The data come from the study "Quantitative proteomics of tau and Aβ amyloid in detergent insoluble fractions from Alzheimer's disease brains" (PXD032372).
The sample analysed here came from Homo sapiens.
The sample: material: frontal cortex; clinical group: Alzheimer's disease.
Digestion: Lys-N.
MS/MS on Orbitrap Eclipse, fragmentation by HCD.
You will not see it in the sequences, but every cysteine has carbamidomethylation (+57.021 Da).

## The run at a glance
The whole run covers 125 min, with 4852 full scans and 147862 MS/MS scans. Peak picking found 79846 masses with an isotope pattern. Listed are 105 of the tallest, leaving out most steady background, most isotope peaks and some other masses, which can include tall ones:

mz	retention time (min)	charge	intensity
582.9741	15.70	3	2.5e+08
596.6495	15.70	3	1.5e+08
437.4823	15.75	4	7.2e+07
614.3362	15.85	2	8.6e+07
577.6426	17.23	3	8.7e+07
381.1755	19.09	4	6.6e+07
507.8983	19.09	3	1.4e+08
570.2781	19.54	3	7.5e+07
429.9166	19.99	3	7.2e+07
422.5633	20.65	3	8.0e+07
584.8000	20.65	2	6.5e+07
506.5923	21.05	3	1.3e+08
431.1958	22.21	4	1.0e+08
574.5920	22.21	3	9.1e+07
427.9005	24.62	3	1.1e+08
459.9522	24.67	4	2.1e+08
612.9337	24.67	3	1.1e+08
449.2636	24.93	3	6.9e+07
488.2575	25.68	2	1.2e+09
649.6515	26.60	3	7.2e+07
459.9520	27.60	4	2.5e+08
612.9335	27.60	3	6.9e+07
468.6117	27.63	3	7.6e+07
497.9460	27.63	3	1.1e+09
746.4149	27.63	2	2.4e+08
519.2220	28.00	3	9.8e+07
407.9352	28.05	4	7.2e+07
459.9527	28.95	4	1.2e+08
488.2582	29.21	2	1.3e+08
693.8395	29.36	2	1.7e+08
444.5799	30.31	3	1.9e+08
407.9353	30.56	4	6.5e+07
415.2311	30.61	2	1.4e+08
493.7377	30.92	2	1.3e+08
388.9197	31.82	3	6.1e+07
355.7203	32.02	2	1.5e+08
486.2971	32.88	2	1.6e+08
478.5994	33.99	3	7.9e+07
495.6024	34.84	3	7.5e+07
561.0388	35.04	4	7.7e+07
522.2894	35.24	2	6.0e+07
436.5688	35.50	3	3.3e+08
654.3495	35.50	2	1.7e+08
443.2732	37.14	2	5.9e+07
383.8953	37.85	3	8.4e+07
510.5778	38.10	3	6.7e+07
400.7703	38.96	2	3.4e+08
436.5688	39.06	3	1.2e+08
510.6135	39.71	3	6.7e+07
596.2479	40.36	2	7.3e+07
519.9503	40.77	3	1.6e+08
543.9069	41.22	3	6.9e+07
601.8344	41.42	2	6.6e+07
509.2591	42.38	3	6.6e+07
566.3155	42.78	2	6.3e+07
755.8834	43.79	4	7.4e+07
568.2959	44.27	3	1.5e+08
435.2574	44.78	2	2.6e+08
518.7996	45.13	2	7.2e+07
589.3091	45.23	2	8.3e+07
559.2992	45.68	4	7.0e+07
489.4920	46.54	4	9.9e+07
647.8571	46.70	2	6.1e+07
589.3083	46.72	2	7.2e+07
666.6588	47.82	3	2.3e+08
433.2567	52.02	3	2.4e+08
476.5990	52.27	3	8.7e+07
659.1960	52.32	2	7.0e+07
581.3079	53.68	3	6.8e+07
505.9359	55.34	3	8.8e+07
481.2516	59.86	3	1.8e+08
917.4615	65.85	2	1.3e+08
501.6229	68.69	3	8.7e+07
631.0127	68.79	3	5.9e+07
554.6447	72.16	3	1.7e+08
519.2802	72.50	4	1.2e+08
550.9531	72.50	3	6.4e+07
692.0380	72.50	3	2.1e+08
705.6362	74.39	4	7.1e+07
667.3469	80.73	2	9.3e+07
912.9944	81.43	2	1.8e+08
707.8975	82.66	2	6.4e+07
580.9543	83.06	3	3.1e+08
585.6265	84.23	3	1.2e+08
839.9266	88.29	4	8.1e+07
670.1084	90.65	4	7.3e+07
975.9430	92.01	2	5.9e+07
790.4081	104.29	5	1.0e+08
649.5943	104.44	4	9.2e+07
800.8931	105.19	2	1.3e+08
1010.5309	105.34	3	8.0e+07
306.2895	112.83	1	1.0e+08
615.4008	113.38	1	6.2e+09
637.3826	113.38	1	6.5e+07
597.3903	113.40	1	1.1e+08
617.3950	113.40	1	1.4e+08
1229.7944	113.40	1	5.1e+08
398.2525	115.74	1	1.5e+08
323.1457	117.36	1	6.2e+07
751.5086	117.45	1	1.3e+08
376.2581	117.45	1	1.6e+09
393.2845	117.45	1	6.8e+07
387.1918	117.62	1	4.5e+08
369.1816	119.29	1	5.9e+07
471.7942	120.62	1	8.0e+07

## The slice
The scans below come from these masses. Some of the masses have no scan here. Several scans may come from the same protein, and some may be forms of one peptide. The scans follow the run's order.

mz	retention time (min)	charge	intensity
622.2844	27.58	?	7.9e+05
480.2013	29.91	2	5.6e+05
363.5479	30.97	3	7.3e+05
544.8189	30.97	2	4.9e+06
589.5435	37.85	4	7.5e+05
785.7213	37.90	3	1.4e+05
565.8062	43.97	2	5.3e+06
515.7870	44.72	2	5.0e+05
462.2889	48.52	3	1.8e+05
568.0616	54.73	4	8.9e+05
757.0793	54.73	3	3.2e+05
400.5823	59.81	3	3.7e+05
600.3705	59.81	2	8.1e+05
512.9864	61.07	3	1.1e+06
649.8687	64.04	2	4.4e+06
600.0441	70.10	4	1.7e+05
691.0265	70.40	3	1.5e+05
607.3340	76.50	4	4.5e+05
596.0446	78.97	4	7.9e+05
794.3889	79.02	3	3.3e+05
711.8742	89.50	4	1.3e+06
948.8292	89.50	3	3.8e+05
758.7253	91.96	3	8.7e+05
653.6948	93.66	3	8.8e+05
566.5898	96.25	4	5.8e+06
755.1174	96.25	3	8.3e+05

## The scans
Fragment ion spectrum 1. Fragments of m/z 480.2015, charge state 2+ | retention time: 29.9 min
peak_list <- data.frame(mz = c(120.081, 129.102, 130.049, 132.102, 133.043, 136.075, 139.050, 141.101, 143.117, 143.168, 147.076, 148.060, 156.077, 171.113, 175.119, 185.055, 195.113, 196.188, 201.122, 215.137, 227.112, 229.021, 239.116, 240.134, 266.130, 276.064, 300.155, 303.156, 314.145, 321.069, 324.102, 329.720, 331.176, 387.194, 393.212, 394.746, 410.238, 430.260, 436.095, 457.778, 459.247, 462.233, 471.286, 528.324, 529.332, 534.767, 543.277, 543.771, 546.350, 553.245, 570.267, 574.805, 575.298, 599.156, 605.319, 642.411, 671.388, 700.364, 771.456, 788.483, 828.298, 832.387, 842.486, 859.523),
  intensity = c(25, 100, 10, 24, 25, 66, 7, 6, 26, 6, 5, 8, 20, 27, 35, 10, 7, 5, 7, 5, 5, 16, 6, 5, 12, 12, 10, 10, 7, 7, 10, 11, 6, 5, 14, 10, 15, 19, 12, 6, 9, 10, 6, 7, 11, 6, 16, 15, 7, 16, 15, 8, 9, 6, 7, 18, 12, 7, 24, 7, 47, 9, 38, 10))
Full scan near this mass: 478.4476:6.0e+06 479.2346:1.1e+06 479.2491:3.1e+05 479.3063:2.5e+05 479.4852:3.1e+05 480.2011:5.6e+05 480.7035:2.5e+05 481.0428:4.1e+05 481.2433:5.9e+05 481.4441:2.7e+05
Putative peptide: KTYCCDL
Confidence: favoured, 65%
Source protein: Mitochondrial carrier homolog 2 (MTCH2, Q9Y6C9), if the peptide is right
Marked peaks: {"y_1": 132.102, "immonium C(cam)": 133.043, "immonium Y": 136.075, "b_3": 393.212, "b_4": 553.245, "b_6": 828.298}

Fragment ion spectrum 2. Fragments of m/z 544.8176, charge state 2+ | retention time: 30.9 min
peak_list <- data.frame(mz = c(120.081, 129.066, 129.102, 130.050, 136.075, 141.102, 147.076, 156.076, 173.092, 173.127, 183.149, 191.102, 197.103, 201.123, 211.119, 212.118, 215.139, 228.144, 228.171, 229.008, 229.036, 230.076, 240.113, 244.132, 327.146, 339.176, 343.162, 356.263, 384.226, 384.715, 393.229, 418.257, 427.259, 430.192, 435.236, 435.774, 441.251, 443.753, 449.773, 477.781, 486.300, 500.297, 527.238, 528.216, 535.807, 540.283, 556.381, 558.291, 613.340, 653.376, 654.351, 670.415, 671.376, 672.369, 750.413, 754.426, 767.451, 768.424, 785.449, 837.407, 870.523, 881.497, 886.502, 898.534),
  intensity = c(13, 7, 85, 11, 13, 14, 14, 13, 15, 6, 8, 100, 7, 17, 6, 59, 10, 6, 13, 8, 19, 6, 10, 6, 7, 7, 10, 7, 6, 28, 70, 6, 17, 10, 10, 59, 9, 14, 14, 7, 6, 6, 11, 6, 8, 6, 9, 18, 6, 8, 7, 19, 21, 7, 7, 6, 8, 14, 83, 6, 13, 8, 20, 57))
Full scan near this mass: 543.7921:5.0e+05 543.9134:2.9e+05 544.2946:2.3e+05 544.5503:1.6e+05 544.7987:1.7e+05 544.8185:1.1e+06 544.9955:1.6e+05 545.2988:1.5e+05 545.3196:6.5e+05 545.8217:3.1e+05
Putative peptide: KVKSLNDITA
Confidence: secure, 99%
Source protein: ATP synthase peripheral stalk subunit OSCP, mitochondrial (ATP5PO, P48047)
Marked peaks: {"y_2-18": 173.092, "int. SL-28": 173.127, "y_2": 191.102, "int. SL": 201.123, "int. IT": 215.139, "b_2": 228.171, "int. ND": 230.076, "int. LND": 343.162, "b_3": 356.263, "b_7-18^2": 384.226, "b_7-17^2": 384.715, "b_7^2": 393.229, "int. SLND": 430.192, "b_8-17^2": 441.251, "b_8^2": 449.773, "b_9^2": 500.297, "prec-18^2": 535.807, "b_5": 556.381, "b_6": 670.415, "b_7-18": 767.451, "b_7-17": 768.424, "b_7": 785.449, "b_8-17": 881.497, "b_8": 898.534}

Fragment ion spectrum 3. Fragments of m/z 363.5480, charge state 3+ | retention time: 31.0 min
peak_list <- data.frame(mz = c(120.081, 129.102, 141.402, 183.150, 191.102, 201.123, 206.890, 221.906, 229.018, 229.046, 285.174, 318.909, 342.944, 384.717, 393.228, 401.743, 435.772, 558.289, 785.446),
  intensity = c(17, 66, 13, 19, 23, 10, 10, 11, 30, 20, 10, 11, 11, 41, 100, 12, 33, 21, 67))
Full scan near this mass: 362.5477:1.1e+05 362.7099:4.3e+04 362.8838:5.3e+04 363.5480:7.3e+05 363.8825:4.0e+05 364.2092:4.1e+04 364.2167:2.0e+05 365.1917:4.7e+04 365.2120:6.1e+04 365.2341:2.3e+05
Same neutral mass as scan 2, in a different charge state and at about the same time. Shared peaks include scan 2's b_7, b_7^2 and y_2.
Putative peptide: KVKSLNDITA
Confidence: uncertain, 60%
Source protein: ATP synthase peripheral stalk subunit OSCP, mitochondrial (ATP5PO, P48047), if the peptide is right
Marked peaks: {"y_2": 191.102, "int. SL": 201.123, "b_7-17^2": 384.717, "b_7^2": 393.228, "b_7": 785.446}

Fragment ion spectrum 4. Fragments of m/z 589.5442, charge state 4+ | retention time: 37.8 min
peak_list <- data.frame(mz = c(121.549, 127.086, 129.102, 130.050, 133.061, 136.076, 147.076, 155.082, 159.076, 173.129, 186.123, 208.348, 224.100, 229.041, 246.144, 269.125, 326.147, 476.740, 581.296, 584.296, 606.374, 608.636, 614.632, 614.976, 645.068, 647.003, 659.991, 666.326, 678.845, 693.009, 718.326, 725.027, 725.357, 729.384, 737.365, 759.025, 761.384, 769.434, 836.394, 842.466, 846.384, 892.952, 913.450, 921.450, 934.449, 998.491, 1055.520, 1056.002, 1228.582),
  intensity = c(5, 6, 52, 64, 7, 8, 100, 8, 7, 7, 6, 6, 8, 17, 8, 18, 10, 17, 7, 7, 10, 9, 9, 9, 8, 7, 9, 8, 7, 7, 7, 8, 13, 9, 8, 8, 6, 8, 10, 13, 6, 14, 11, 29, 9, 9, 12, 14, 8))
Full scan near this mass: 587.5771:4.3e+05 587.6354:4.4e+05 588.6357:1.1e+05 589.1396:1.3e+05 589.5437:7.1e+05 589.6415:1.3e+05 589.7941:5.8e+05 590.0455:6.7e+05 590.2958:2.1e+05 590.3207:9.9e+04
Putative peptide: KVLQHYQESDKGEELGPGNVQ
Confidence: secure, 99%
Source protein: Mitochondrial carrier homolog 2 (MTCH2, Q9Y6C9)
Marked peaks: {"int. GP-28": 127.086, "y_1-17": 130.050, "immonium Y": 136.076, "y_1": 147.076, "int. GP": 155.082, "int. KG": 186.123, "y_2": 246.144, "int. PGN": 269.125, "int. GPGN": 326.147, "b_5": 606.374, "b_16^3": 614.632, "b_17^3": 647.003, "b_11^2": 678.845, "b_6": 769.434, "b_14^2": 836.394, "b_15^2": 892.952, "b_16^2": 921.450, "b_18^2": 998.491, "b_19^2": 1055.520, "y_19-17^2": 1056.002, "b_10": 1228.582}

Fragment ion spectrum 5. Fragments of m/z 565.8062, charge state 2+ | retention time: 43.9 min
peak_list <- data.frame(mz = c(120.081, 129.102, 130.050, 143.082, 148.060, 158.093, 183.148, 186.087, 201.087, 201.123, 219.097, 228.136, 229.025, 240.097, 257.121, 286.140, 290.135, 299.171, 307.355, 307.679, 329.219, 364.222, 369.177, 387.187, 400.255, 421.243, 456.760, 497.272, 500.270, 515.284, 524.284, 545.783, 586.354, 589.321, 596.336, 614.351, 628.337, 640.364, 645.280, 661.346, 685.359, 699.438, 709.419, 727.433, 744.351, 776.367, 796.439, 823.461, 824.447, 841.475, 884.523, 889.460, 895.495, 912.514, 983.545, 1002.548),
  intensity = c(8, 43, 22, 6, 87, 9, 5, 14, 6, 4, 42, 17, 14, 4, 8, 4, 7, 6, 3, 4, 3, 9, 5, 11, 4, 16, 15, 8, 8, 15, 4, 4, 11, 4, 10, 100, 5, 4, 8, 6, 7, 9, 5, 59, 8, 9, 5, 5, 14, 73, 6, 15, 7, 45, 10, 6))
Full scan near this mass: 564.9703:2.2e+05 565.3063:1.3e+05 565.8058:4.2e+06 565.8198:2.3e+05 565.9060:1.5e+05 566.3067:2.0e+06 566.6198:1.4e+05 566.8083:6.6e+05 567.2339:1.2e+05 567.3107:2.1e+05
Putative peptide: KVTADVINAAE
Confidence: secure, 99%
Source protein: D-3-phosphoglycerate dehydrogenase (PHGDH, O43175)
Marked peaks: {"y_1-18": 130.050, "int. AA": 143.082, "y_1": 148.060, "int. NA-28": 158.093, "int. NA": 186.087, "y_2-18": 201.087, "int. VT": 201.123, "y_2": 219.097, "int. IN": 228.136, "int. ADV": 286.140, "y_3": 290.135, "int. INA": 299.171, "b_6^2": 307.679, "b_3": 329.219, "b_7^2": 364.222, "int. VTAD": 387.187, "b_4": 400.255, "b_8^2": 421.243, "b_9^2": 456.760, "b_5-18": 497.272, "b_5": 515.284, "a_6": 586.354, "b_6-18": 596.336, "b_6": 614.351, "a_7": 699.438, "b_7-18": 709.419, "b_7": 727.433, "b_8-18": 823.461, "b_8-17": 824.447, "b_8": 841.475, "a_9": 884.523, "b_9-17": 895.495, "b_9": 912.514, "b_10": 983.545}

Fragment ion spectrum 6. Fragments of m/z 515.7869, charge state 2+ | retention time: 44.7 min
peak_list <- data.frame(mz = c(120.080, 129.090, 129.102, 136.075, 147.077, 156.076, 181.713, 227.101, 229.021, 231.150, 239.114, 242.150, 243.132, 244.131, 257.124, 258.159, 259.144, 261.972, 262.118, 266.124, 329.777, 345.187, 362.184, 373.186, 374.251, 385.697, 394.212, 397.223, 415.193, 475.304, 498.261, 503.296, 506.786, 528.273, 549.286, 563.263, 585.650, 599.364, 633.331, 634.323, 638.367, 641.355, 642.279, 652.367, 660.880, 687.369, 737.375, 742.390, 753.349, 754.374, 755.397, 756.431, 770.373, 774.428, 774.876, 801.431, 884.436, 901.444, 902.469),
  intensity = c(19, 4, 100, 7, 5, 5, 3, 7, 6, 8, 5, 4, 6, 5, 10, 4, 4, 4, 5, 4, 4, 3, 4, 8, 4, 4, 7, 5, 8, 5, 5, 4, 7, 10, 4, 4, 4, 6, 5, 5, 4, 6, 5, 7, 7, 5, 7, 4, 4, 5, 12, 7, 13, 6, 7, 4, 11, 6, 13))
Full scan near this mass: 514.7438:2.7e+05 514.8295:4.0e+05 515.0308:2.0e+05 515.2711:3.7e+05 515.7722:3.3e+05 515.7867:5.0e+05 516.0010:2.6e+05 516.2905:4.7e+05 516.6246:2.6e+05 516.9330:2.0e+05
Putative peptide: KFNILGTHT
Confidence: secure, 99%
Source protein: Signal transducer and activator of transcription 1-alpha/beta (STAT1, P42224)
Marked peaks: {"immonium F": 120.080, "y_2-18": 239.114, "y_2": 257.124, "b_2-18": 258.159, "b_2-17": 259.144, "b_3-17": 373.186, "y_4": 415.193, "a_4": 475.304, "b_4": 503.296, "prec-18^2": 506.786, "y_5": 528.273, "b_5-17": 599.364, "y_6": 641.355, "y_7": 755.397, "b_7-18": 756.431, "y_8": 902.469}

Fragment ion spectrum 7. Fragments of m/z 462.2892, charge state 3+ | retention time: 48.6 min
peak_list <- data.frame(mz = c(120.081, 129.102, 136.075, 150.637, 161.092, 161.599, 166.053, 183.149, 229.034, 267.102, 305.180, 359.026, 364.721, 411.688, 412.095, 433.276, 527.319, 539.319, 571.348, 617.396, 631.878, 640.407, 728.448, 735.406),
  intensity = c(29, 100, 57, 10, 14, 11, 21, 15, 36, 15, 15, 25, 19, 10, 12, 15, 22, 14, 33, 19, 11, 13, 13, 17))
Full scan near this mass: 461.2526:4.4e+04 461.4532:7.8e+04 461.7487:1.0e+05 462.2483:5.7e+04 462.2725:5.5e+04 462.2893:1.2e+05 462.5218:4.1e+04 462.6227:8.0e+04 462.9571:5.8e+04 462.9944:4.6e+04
Putative peptide: KVLDALQAIKTKG
Confidence: probable, 90%
Source protein: Carbonic anhydrase 1 (CA1, P00915)
Marked peaks: {"y_3": 305.180, "y_7-17^2": 364.721, "y_4": 433.276, "b_5": 527.319, "y_6": 617.396, "b_6": 640.407}

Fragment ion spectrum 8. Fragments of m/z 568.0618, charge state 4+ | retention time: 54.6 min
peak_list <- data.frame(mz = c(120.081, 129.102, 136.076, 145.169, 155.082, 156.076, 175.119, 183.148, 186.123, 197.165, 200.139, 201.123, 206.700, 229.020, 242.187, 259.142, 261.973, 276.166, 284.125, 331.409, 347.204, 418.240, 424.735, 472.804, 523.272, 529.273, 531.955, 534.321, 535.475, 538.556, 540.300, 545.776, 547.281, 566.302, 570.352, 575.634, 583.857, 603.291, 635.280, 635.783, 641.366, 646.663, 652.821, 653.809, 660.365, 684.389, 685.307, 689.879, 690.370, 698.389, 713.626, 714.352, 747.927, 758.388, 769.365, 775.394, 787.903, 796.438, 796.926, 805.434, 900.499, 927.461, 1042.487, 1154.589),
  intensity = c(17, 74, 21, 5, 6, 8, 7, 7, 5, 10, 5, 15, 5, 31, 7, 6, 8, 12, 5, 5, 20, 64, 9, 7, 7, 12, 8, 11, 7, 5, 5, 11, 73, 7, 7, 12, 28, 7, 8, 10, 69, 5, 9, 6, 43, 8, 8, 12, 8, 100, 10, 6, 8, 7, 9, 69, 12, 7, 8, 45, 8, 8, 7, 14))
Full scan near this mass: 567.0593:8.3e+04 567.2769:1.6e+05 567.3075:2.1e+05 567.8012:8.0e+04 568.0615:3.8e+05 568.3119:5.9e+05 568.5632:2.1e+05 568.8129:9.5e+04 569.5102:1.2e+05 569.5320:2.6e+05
Putative peptide: KLQVVGRAGTGVDNVDLEAATR
Confidence: secure, 99%
Source protein: D-3-phosphoglycerate dehydrogenase (PHGDH, O43175)
Marked peaks: {"y_1": 175.119, "b_2": 242.187, "y_2-17": 259.142, "y_2": 276.166, "y_3": 347.204, "y_4": 418.240, "y_5-18": 529.273, "b_11^2": 534.321, "y_5": 547.281, "b_12^2": 583.857, "b_13^2": 641.366, "y_6": 660.365, "b_14-17^2": 689.879, "b_14^2": 698.389, "b_15^2": 747.927, "y_7": 775.394, "b_16-18^2": 796.438, "b_16-17^2": 796.926, "b_16^2": 805.434}

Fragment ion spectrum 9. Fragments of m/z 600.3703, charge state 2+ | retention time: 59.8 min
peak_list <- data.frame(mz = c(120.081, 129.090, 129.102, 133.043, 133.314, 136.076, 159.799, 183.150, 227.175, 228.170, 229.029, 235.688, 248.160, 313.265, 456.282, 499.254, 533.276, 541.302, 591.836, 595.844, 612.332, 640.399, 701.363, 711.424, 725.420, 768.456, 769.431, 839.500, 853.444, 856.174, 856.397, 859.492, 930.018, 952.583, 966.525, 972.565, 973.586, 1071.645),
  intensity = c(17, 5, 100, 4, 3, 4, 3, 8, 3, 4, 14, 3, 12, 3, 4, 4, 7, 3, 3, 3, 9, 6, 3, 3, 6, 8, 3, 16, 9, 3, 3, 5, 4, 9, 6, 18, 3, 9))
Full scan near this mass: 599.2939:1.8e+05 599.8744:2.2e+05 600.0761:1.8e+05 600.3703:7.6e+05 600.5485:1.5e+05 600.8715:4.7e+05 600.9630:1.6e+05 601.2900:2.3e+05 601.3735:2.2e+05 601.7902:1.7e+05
Putative peptide: KVLDALQAIKT
Confidence: secure, 99%
Source protein: Carbonic anhydrase 1 (CA1, P00915)
Marked peaks: {"b_2": 228.170, "y_2": 248.160, "a_3": 313.265, "b_4": 456.282, "b_6": 640.399, "b_7": 768.456, "b_8": 839.500, "y_8": 859.492, "b_9": 952.583, "y_9": 972.565, "y_10": 1071.645}

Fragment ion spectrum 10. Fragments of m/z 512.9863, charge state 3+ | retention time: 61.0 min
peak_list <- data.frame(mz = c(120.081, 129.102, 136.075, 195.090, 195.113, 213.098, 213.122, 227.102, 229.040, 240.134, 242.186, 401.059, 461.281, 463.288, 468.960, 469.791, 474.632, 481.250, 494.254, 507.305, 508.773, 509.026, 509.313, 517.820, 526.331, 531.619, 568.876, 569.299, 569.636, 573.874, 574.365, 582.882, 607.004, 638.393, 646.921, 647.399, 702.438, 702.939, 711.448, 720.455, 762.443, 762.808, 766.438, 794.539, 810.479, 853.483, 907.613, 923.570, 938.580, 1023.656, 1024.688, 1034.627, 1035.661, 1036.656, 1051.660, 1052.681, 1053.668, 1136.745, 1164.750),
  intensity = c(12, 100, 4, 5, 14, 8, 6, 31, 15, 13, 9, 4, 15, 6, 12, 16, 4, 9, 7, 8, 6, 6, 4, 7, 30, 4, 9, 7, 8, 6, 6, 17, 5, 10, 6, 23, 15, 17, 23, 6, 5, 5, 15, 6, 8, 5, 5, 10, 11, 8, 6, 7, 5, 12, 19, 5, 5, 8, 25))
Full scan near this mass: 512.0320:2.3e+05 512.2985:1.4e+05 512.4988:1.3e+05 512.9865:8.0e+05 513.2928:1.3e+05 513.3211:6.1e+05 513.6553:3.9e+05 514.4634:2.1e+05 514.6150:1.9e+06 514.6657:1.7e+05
Putative peptide: KELLRVAQILKEP
Confidence: probable, 90%
Source protein: ATP synthase peripheral stalk subunit OSCP, mitochondrial (ATP5PO, P48047)
Marked peaks: {"y_2-18": 227.102, "b_2-18": 240.134, "b_8-17^2": 461.281, "b_8^2": 469.791, "prec-17^3": 507.305, "b_9-17^2": 517.820, "b_9^2": 526.331, "b_10-18^2": 573.874, "b_10-17^2": 574.365, "b_10^2": 582.882, "b_11^2": 646.921, "b_12-18^2": 702.438, "b_12-17^2": 702.939, "b_12^2": 711.448, "b_8": 938.580, "b_9-17": 1034.627, "b_9": 1051.660, "a_10": 1136.745, "b_10": 1164.750}

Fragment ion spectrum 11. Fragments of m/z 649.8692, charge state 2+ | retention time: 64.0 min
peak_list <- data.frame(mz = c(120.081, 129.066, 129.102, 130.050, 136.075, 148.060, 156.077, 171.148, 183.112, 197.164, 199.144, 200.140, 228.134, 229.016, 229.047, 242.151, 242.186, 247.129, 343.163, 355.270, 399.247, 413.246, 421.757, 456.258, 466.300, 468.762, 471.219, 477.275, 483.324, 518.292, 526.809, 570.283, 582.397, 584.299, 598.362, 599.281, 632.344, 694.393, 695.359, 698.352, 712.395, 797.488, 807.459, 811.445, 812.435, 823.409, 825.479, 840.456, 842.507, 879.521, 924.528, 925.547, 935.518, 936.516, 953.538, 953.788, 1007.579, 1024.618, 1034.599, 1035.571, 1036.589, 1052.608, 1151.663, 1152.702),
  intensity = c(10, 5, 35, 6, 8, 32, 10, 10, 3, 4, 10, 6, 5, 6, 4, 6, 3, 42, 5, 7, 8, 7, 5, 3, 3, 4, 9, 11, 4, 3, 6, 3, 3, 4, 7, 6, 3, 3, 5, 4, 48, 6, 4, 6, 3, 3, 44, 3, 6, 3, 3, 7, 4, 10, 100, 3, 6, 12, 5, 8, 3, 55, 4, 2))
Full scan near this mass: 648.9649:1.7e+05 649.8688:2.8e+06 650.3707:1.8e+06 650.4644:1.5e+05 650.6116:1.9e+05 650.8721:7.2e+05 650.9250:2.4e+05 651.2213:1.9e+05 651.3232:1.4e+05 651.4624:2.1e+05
Putative peptide: KILQDGGLQVVE
Confidence: secure, 99%
Source protein: D-3-phosphoglycerate dehydrogenase (PHGDH, O43175)
Marked peaks: {"y_1-18": 130.050, "y_1": 148.060, "int. VV-28": 171.148, "int. VV": 199.144, "int. QV-28": 200.140, "int. QV": 228.134, "int. LQ": 242.151, "b_2": 242.186, "y_2": 247.129, "int. DGGL": 343.163, "b_3": 355.270, "b_8^2": 413.246, "b_4-17": 466.300, "b_9-17^2": 468.762, "b_9^2": 477.275, "b_4": 483.324, "b_10-17^2": 518.292, "b_10^2": 526.809, "b_5": 598.362, "b_7-18": 694.393, "b_7": 712.395, "a_8": 797.488, "b_8": 825.479, "a_9": 925.547, "b_9-18": 935.518, "b_9-17": 936.516, "b_9": 953.538, "a_10": 1024.618, "b_10-18": 1034.599, "b_10-17": 1035.571, "b_10": 1052.608, "b_11": 1151.663}

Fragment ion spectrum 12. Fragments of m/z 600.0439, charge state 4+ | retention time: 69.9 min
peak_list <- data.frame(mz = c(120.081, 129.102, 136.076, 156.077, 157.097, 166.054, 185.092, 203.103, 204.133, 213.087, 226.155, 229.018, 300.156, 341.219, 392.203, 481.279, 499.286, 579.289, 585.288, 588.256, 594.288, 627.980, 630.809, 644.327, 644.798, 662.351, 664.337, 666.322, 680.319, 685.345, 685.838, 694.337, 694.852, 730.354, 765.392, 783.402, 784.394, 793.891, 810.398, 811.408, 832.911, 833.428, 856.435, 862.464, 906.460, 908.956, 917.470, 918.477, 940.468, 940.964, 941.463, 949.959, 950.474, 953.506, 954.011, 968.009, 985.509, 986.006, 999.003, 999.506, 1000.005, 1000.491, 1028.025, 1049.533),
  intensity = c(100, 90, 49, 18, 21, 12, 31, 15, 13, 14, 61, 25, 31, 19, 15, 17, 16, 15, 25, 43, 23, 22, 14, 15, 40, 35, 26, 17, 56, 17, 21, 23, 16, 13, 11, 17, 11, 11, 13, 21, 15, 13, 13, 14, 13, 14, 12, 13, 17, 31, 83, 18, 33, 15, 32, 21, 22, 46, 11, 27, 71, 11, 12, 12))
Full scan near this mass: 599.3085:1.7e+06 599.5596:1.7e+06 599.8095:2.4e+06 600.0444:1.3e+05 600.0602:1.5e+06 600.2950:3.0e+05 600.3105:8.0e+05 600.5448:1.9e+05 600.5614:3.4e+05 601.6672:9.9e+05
Putative peptide: KEAQSRCGEEIAVQFVDM(ox)VKG
Confidence: probable, 90%
Source protein: D-3-phosphoglycerate dehydrogenase (PHGDH, O43175)
Marked peaks: {"immonium F": 120.081, "y_2": 204.133, "b_10^2": 588.256, "b_11^2": 644.798, "y_6": 664.337, "b_12^2": 680.319, "b_14^2": 793.891, "y_7": 811.408}
Further peaks fit a co-eluting peptide: KTHSVETPYGSVTFTVYGTPKP (4+), giving y_3 341.219, y_5 499.286, y_6 662.351, b_7 783.402, y_8 862.464

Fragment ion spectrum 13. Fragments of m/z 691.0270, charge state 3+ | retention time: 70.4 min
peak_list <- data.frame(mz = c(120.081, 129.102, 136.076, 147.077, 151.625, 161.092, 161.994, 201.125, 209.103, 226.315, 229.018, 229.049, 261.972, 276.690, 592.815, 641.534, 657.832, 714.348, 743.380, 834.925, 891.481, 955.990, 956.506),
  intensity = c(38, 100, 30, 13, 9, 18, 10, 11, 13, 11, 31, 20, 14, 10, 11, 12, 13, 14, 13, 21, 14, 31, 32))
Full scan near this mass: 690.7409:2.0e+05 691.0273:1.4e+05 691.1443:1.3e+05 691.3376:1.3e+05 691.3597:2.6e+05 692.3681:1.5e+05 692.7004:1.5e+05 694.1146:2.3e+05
Putative peptide: KVDQLSGEQEVLRGELEAA
Confidence: uncertain, 60%
Source protein: C-Jun-amino-terminal kinase-interacting protein 3 (MAPK8IP3, Q9UPT6), if the peptide is right
Marked peaks: {"y_2": 161.092, "b_15^2": 834.925, "b_16^2": 891.481, "b_17^2": 955.990}

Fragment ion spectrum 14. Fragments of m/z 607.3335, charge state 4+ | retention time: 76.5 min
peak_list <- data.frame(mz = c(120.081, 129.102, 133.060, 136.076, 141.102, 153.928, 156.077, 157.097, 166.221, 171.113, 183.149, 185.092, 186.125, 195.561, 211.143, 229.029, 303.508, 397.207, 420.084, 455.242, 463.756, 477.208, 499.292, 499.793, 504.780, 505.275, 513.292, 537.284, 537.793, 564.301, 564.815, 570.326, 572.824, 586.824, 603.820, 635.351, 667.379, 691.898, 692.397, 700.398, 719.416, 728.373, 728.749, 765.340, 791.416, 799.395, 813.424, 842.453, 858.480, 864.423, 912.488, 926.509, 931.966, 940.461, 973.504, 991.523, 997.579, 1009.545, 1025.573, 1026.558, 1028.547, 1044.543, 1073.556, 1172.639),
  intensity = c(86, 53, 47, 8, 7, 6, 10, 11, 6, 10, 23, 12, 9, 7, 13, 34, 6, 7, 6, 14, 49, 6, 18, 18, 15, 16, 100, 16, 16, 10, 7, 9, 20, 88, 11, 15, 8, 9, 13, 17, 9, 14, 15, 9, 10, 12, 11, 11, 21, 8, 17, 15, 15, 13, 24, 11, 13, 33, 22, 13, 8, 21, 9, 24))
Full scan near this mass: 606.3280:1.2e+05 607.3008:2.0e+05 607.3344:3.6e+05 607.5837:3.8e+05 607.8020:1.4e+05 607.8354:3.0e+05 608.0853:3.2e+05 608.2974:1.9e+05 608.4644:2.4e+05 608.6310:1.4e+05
Putative peptide: KERPTSLNVFPLADGTVRAQIGG
Confidence: probable, 90%
Source protein: C-Jun-amino-terminal kinase-interacting protein 3 (MAPK8IP3, Q9UPT6)
Marked peaks: {"immonium F": 120.081, "y_2": 133.060, "int. IG": 171.113, "int. PL-28": 183.149, "int. PL": 211.143, "int. PLAD": 397.207, "b_8-17^2": 455.242, "b_8^2": 463.756, "b_9-17^2": 504.780, "b_9^2": 513.292, "b_10^2": 586.824, "b_11^2": 635.351, "b_12^2": 691.898, "b_12^2 M+1": 692.397, "y_9": 858.480, "b_8": 926.509, "y_10": 973.504, "a_9": 997.579, "b_9": 1025.573, "y_11": 1044.543, "b_10": 1172.639}

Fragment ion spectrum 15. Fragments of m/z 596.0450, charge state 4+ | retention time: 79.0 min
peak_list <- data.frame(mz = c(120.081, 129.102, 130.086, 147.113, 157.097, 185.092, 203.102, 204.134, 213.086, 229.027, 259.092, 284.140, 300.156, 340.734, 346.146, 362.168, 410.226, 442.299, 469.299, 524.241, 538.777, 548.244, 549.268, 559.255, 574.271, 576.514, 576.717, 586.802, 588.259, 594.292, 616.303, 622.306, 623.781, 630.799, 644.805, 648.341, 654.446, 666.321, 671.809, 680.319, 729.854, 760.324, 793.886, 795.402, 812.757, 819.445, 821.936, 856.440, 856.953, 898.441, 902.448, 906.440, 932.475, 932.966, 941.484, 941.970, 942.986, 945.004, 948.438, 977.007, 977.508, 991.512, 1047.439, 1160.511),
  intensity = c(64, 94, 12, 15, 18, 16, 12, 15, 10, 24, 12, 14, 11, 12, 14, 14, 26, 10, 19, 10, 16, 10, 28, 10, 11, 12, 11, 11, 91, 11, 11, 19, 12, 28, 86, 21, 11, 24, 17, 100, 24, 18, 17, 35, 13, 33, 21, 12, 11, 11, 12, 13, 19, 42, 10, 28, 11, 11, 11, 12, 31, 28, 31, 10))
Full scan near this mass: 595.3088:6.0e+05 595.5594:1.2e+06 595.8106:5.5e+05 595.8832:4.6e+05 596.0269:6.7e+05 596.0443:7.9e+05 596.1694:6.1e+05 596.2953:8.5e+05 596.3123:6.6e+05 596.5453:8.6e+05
Against scan 12, the neutral mass is about 16.00 Da lighter. Shared peaks include that scan's b_10^2, b_11^2, b_12^2, b_14^2 and y_2. Moved by the same mass: that scan's y_6 to 648.341, y_7 to 795.402.
Putative peptide: KEAQSRCGEEIAVQFVDMVKG
Confidence: probable, 90%
Source protein: D-3-phosphoglycerate dehydrogenase (PHGDH, O43175)
Marked peaks: {"immonium F": 120.081, "y_2": 204.134, "int. VDM": 346.146, "int. FVD": 362.168, "y_10-17^2": 538.777, "y_5": 549.268, "b_10^2": 588.259, "b_11^2": 644.805, "y_6": 648.341, "b_12-17^2": 671.809, "b_12^2": 680.319, "b_13^2": 729.854, "b_14^2": 793.886, "y_7": 795.402, "y_8-17": 906.440}

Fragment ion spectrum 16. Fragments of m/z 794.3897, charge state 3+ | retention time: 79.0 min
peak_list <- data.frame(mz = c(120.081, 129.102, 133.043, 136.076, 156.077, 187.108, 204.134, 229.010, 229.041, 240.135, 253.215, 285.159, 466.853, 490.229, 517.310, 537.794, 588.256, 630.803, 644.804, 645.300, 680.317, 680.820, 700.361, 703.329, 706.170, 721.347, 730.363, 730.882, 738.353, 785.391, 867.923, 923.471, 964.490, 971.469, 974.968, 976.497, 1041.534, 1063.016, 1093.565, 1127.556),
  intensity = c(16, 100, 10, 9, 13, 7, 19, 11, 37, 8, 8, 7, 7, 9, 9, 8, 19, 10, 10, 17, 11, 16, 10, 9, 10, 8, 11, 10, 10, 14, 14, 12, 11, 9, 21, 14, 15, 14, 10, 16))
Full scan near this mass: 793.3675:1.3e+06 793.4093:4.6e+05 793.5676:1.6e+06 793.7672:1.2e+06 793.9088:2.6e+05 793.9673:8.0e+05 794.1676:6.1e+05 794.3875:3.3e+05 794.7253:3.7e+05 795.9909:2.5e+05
The same neutral mass as scan 15, at another charge and at about the same time. Shared peaks include scan 15's b_10^2, b_11^2, b_12^2 and y_2.
Putative peptide: KEAQSRCGEEIAVQFVDMVKG
Confidence: probable, 90%
Source protein: D-3-phosphoglycerate dehydrogenase (PHGDH, O43175)
Marked peaks: {"immonium F": 120.081, "immonium C(cam)": 133.043, "y_2-17": 187.108, "y_2": 204.134, "b_2-18": 240.135, "int. QFVD": 490.229, "b_10^2": 588.256, "b_11^2": 644.804, "b_12^2": 680.317, "b_12^2 M+1": 680.820, "b_6": 700.361, "b_13-17^2": 721.347, "y_8": 923.471, "y_10": 1093.565}

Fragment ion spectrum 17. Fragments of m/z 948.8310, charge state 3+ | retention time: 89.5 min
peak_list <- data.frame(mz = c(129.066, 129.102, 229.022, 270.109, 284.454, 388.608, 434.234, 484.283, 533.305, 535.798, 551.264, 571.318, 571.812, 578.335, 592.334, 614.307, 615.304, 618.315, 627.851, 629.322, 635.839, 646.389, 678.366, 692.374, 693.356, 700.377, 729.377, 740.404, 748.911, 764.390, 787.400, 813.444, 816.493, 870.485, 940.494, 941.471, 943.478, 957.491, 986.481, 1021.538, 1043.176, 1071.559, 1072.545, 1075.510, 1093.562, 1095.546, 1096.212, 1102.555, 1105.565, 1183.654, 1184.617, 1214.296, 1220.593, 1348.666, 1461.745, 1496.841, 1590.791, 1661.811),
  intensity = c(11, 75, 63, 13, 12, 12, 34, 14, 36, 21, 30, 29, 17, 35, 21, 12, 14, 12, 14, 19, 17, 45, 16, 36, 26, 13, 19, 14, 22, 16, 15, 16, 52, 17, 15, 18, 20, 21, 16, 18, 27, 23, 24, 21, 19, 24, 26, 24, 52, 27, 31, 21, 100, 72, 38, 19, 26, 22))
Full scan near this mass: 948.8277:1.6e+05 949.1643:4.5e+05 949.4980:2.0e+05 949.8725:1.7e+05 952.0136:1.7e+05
Putative peptide: KQNLSKEELIAELQDCEGLIVRSAT
Confidence: secure, 99%
Source protein: D-3-phosphoglycerate dehydrogenase (PHGDH, O43175)
Marked peaks: {"y_4": 434.234, "b_4": 484.283, "y_5": 533.305, "b_9^2": 535.798, "b_5": 571.318, "b_10^2": 592.334, "b_11^2": 627.851, "y_6": 646.389, "b_12^2": 692.374, "b_13-17^2": 740.404, "b_13^2": 748.911, "y_8": 816.493, "b_16-18^2": 941.471, "b_8": 957.491, "y_10": 1105.565, "b_10": 1183.654, "y_11": 1220.593, "y_12": 1348.666, "y_13": 1461.745, "b_13": 1496.841, "y_14": 1590.791, "y_15": 1661.811}

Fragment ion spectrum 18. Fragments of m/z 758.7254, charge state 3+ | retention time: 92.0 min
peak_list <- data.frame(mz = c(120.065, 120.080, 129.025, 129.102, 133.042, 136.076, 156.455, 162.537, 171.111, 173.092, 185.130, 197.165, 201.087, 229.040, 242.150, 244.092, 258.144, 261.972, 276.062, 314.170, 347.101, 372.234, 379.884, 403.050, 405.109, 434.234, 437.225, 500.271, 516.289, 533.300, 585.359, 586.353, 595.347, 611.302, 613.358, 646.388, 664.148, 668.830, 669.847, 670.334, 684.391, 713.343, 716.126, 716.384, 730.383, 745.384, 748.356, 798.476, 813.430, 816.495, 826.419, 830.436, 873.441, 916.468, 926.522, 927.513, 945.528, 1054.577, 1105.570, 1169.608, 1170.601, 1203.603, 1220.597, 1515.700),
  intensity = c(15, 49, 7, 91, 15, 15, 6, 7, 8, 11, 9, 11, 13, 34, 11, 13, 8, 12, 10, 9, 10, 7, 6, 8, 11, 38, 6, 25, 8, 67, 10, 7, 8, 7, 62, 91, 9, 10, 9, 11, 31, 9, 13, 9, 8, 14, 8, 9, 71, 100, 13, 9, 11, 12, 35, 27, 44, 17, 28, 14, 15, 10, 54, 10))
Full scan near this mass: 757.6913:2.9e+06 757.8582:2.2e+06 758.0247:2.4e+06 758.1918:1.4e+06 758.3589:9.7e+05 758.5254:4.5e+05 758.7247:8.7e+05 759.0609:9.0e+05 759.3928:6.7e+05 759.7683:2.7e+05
Relative to scan 17, the neutral mass is about 570.32 Da lighter. The peaks in common include scan 17's y_4, y_5, y_6, y_8, y_10 and y_11. Shifted by that mass: that scan's b_13 to 926.522 (b_8 here).
Putative peptide: KEELIAELQDCEGLIVRSAT
Confidence: secure, 99%
Source protein: D-3-phosphoglycerate dehydrogenase (PHGDH, O43175)
Marked peaks: {"y_1": 120.065, "immonium C(cam)": 133.042, "int. GL": 171.111, "y_2-18": 173.092, "int. IA": 185.130, "int. AE": 201.087, "int. LQ": 242.150, "int. QD": 244.092, "b_2": 258.144, "int. IAE": 314.170, "int. CEG": 347.101, "int. DCE": 405.109, "y_4": 434.234, "b_4": 500.271, "y_5": 533.300, "a_5": 585.359, "b_5-18": 595.347, "b_5": 613.358, "y_6": 646.388, "b_6": 684.391, "y_8-18": 798.476, "b_7": 813.430, "y_8": 816.495, "b_8": 926.522, "y_9-18": 927.513, "y_9": 945.528, "b_9": 1054.577, "y_10": 1105.570, "b_10": 1169.608, "y_11": 1220.597, "b_13": 1515.700}

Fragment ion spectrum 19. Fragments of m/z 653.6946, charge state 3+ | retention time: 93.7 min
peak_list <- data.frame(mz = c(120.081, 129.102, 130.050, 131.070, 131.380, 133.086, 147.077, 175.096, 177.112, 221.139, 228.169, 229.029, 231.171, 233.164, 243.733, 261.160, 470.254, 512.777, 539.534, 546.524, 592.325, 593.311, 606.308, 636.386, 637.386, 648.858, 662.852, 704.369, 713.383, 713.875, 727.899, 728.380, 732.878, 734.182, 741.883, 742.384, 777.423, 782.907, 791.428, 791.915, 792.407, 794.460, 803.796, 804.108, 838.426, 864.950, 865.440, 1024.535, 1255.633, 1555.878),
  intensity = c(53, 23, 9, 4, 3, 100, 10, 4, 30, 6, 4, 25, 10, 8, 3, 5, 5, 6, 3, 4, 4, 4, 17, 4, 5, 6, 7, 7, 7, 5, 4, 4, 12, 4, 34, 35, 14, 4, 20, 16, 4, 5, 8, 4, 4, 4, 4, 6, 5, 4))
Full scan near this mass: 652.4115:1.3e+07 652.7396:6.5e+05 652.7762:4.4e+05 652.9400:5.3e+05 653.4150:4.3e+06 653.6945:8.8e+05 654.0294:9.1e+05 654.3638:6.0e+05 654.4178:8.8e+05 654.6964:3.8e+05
Putative peptide: KVAIFGGTHGNELTGVFLV
Confidence: probable, 90%
Source protein: Aspartoacylase (ASPA, P45381)
Marked peaks: {"immonium F": 120.081, "b_2": 228.169, "y_2": 231.171, "y_11^2": 593.311, "b_12^2": 606.308, "b_13^2": 662.852, "b_14-18^2": 704.369, "b_14^2": 713.383, "b_15-18^2": 732.878, "b_15^2": 741.883, "b_15^2 M+1": 742.384, "b_16-17^2": 782.907, "b_16^2": 791.428, "b_17^2": 864.950}

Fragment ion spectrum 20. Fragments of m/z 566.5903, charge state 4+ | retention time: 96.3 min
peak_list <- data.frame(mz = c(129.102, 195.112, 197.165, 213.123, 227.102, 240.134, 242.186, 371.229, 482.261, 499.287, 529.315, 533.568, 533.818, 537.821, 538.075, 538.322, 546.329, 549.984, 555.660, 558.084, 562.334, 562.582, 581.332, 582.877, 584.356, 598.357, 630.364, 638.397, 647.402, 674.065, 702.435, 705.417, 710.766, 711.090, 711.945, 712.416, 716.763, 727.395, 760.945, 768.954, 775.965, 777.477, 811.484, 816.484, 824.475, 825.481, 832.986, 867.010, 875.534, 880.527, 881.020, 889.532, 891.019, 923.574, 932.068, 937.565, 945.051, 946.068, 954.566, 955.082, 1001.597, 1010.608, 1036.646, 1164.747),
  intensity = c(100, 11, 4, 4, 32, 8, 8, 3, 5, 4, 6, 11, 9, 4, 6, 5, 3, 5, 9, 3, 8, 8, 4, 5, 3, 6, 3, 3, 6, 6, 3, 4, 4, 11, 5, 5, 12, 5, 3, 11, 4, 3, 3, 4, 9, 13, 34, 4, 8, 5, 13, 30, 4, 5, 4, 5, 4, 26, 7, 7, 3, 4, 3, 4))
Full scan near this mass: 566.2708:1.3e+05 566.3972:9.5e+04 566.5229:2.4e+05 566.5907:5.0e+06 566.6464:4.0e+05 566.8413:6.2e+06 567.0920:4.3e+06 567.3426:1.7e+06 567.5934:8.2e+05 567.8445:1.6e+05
Compared with scan 10, this peptide measures about 726.40 Da heavier. Moved by the same mass, divided by the ion's charge: that scan's b_8^2 to 832.986 (b_14^2 here), b_9^2 to 889.532 (b_15^2 here), b_10^2 to 946.068 (b_16^2 here).
Putative peptide: KLEQVEKELLRVAQILKEP
Confidence: secure, 99%
Source protein: ATP synthase peripheral stalk subunit OSCP, mitochondrial (ATP5PO, P48047)
Marked peaks: {"y_2-18": 227.102, "b_2": 242.186, "b_3": 371.229, "b_4-17": 482.261, "b_4": 499.287, "b_14^3": 555.660, "prec-17^4": 562.334, "prec-17^4 M+1": 562.582, "b_5-17": 581.332, "b_5": 598.357, "y_18^3": 712.416, "b_18^3": 716.763, "b_6": 727.395, "b_13^2": 768.954, "b_14-17^2": 824.475, "b_14^2": 832.986, "b_15-17^2": 881.020, "b_15^2": 889.532, "b_16-17^2": 937.565, "b_16^2": 946.068, "b_17-17^2": 1001.597}

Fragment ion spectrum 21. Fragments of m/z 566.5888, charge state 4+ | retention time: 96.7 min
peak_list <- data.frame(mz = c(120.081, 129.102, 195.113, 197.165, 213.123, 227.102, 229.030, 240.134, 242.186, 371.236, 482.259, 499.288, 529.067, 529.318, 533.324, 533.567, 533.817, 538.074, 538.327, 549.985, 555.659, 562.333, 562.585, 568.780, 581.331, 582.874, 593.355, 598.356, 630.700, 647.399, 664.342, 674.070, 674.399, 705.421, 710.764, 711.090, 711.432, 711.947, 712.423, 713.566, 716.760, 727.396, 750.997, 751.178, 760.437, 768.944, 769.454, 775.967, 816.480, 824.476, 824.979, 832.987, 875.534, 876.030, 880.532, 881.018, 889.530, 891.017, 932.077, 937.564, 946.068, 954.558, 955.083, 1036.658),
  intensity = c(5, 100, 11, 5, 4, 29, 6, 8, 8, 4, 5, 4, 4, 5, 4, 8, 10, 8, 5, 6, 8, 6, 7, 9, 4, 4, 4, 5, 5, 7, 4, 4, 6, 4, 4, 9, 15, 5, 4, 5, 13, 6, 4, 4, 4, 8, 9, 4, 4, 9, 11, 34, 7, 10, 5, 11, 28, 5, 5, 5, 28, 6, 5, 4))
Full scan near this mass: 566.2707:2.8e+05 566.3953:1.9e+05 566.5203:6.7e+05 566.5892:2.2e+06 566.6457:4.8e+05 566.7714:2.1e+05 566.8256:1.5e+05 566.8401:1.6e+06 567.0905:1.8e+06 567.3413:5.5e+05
The same precursor as scan 20 and at about the same time. The peaks in common include that scan's b_5, b_6, b_14^2, b_14^3, b_15^2, b_16^2, b_18^3 and y_18^3.
Putative peptide: KLEQVEKELLRVAQILKEP
Confidence: secure, 99%
Source protein: ATP synthase peripheral stalk subunit OSCP, mitochondrial (ATP5PO, P48047)
Marked peaks: {"y_2-18": 227.102, "b_2": 242.186, "b_4-17": 482.259, "b_4": 499.288, "b_14^3": 555.659, "prec-17^4": 562.333, "prec-17^4 M+1": 562.585, "b_5-17": 581.331, "b_15^3": 593.355, "b_5": 598.356, "y_18^3": 712.423, "b_18^3": 716.760, "b_6": 727.396, "b_13-17^2": 760.437, "b_14-17^2": 824.476, "y_14-17^2": 824.979, "b_14^2": 832.987, "b_15-18^2": 880.532, "b_15-17^2": 881.018, "b_15^2": 889.530, "b_16-17^2": 937.564, "b_16^2": 946.068}

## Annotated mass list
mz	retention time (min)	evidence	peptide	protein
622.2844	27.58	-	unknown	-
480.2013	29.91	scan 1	KTYCCDL (uncertain)	MTCH2, if the peptide is right
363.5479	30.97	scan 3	KVKSLNDITA (uncertain)	ATP5PO, if the peptide is right
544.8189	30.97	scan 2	KVKSLNDITA	ATP5PO
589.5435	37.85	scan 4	KVLQHYQESDKGEELGPGNVQ	MTCH2
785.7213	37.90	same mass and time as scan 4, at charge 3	KVLQHYQESDKGEELGPGNVQ	MTCH2
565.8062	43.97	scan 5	KVTADVINAAE	PHGDH
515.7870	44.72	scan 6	KFNILGTHT	STAT1
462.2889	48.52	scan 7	KVLDALQAIKTKG	CA1
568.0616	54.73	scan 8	KLQVVGRAGTGVDNVDLEAATR	PHGDH
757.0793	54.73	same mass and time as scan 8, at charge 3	KLQVVGRAGTGVDNVDLEAATR	PHGDH
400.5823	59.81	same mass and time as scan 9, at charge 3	KVLDALQAIKT	CA1
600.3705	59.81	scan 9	KVLDALQAIKT	CA1
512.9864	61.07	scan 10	KELLRVAQILKEP	ATP5PO
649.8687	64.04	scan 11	KILQDGGLQVVE	PHGDH
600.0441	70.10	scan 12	KEAQSRCGEEIAVQFVDM(ox)VKG	PHGDH
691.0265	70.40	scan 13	KVDQLSGEQEVLRGELEAA (uncertain)	MAPK8IP3, if the peptide is right
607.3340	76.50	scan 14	KERPTSLNVFPLADGTVRAQIGG	MAPK8IP3
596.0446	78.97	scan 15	KEAQSRCGEEIAVQFVDMVKG	PHGDH
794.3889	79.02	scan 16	KEAQSRCGEEIAVQFVDMVKG	PHGDH
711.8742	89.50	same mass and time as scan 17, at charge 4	KQNLSKEELIAELQDCEGLIVRSAT	PHGDH
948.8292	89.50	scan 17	KQNLSKEELIAELQDCEGLIVRSAT	PHGDH
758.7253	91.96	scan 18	KEELIAELQDCEGLIVRSAT	PHGDH
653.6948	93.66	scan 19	KVAIFGGTHGNELTGVFLV	ASPA
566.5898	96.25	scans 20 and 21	KLEQVEKELLRVAQILKEP	ATP5PO
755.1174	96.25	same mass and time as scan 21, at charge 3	KLEQVEKELLRVAQILKEP	ATP5PO

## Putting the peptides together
- Scans 2, 10, 20 and 21: 3 peptides of ATP synthase peripheral stalk subunit OSCP, mitochondrial (ATP5PO, P48047). These scans cover residues 54-72 and 88-97 of its 213 residues. Scan 3 may belong here too.
- Scans 5, 8, 11, 12, 15, 16, 17 and 18: 6 peptides of D-3-phosphoglycerate dehydrogenase (PHGDH, O43175). These scans cover residues 21-90 and 289-309 of its 533 residues.
- Scans 7 and 9: 2 peptides of Carbonic anhydrase 1 (CA1, P00915). These scans cover residues 160-172 of its 261 residues.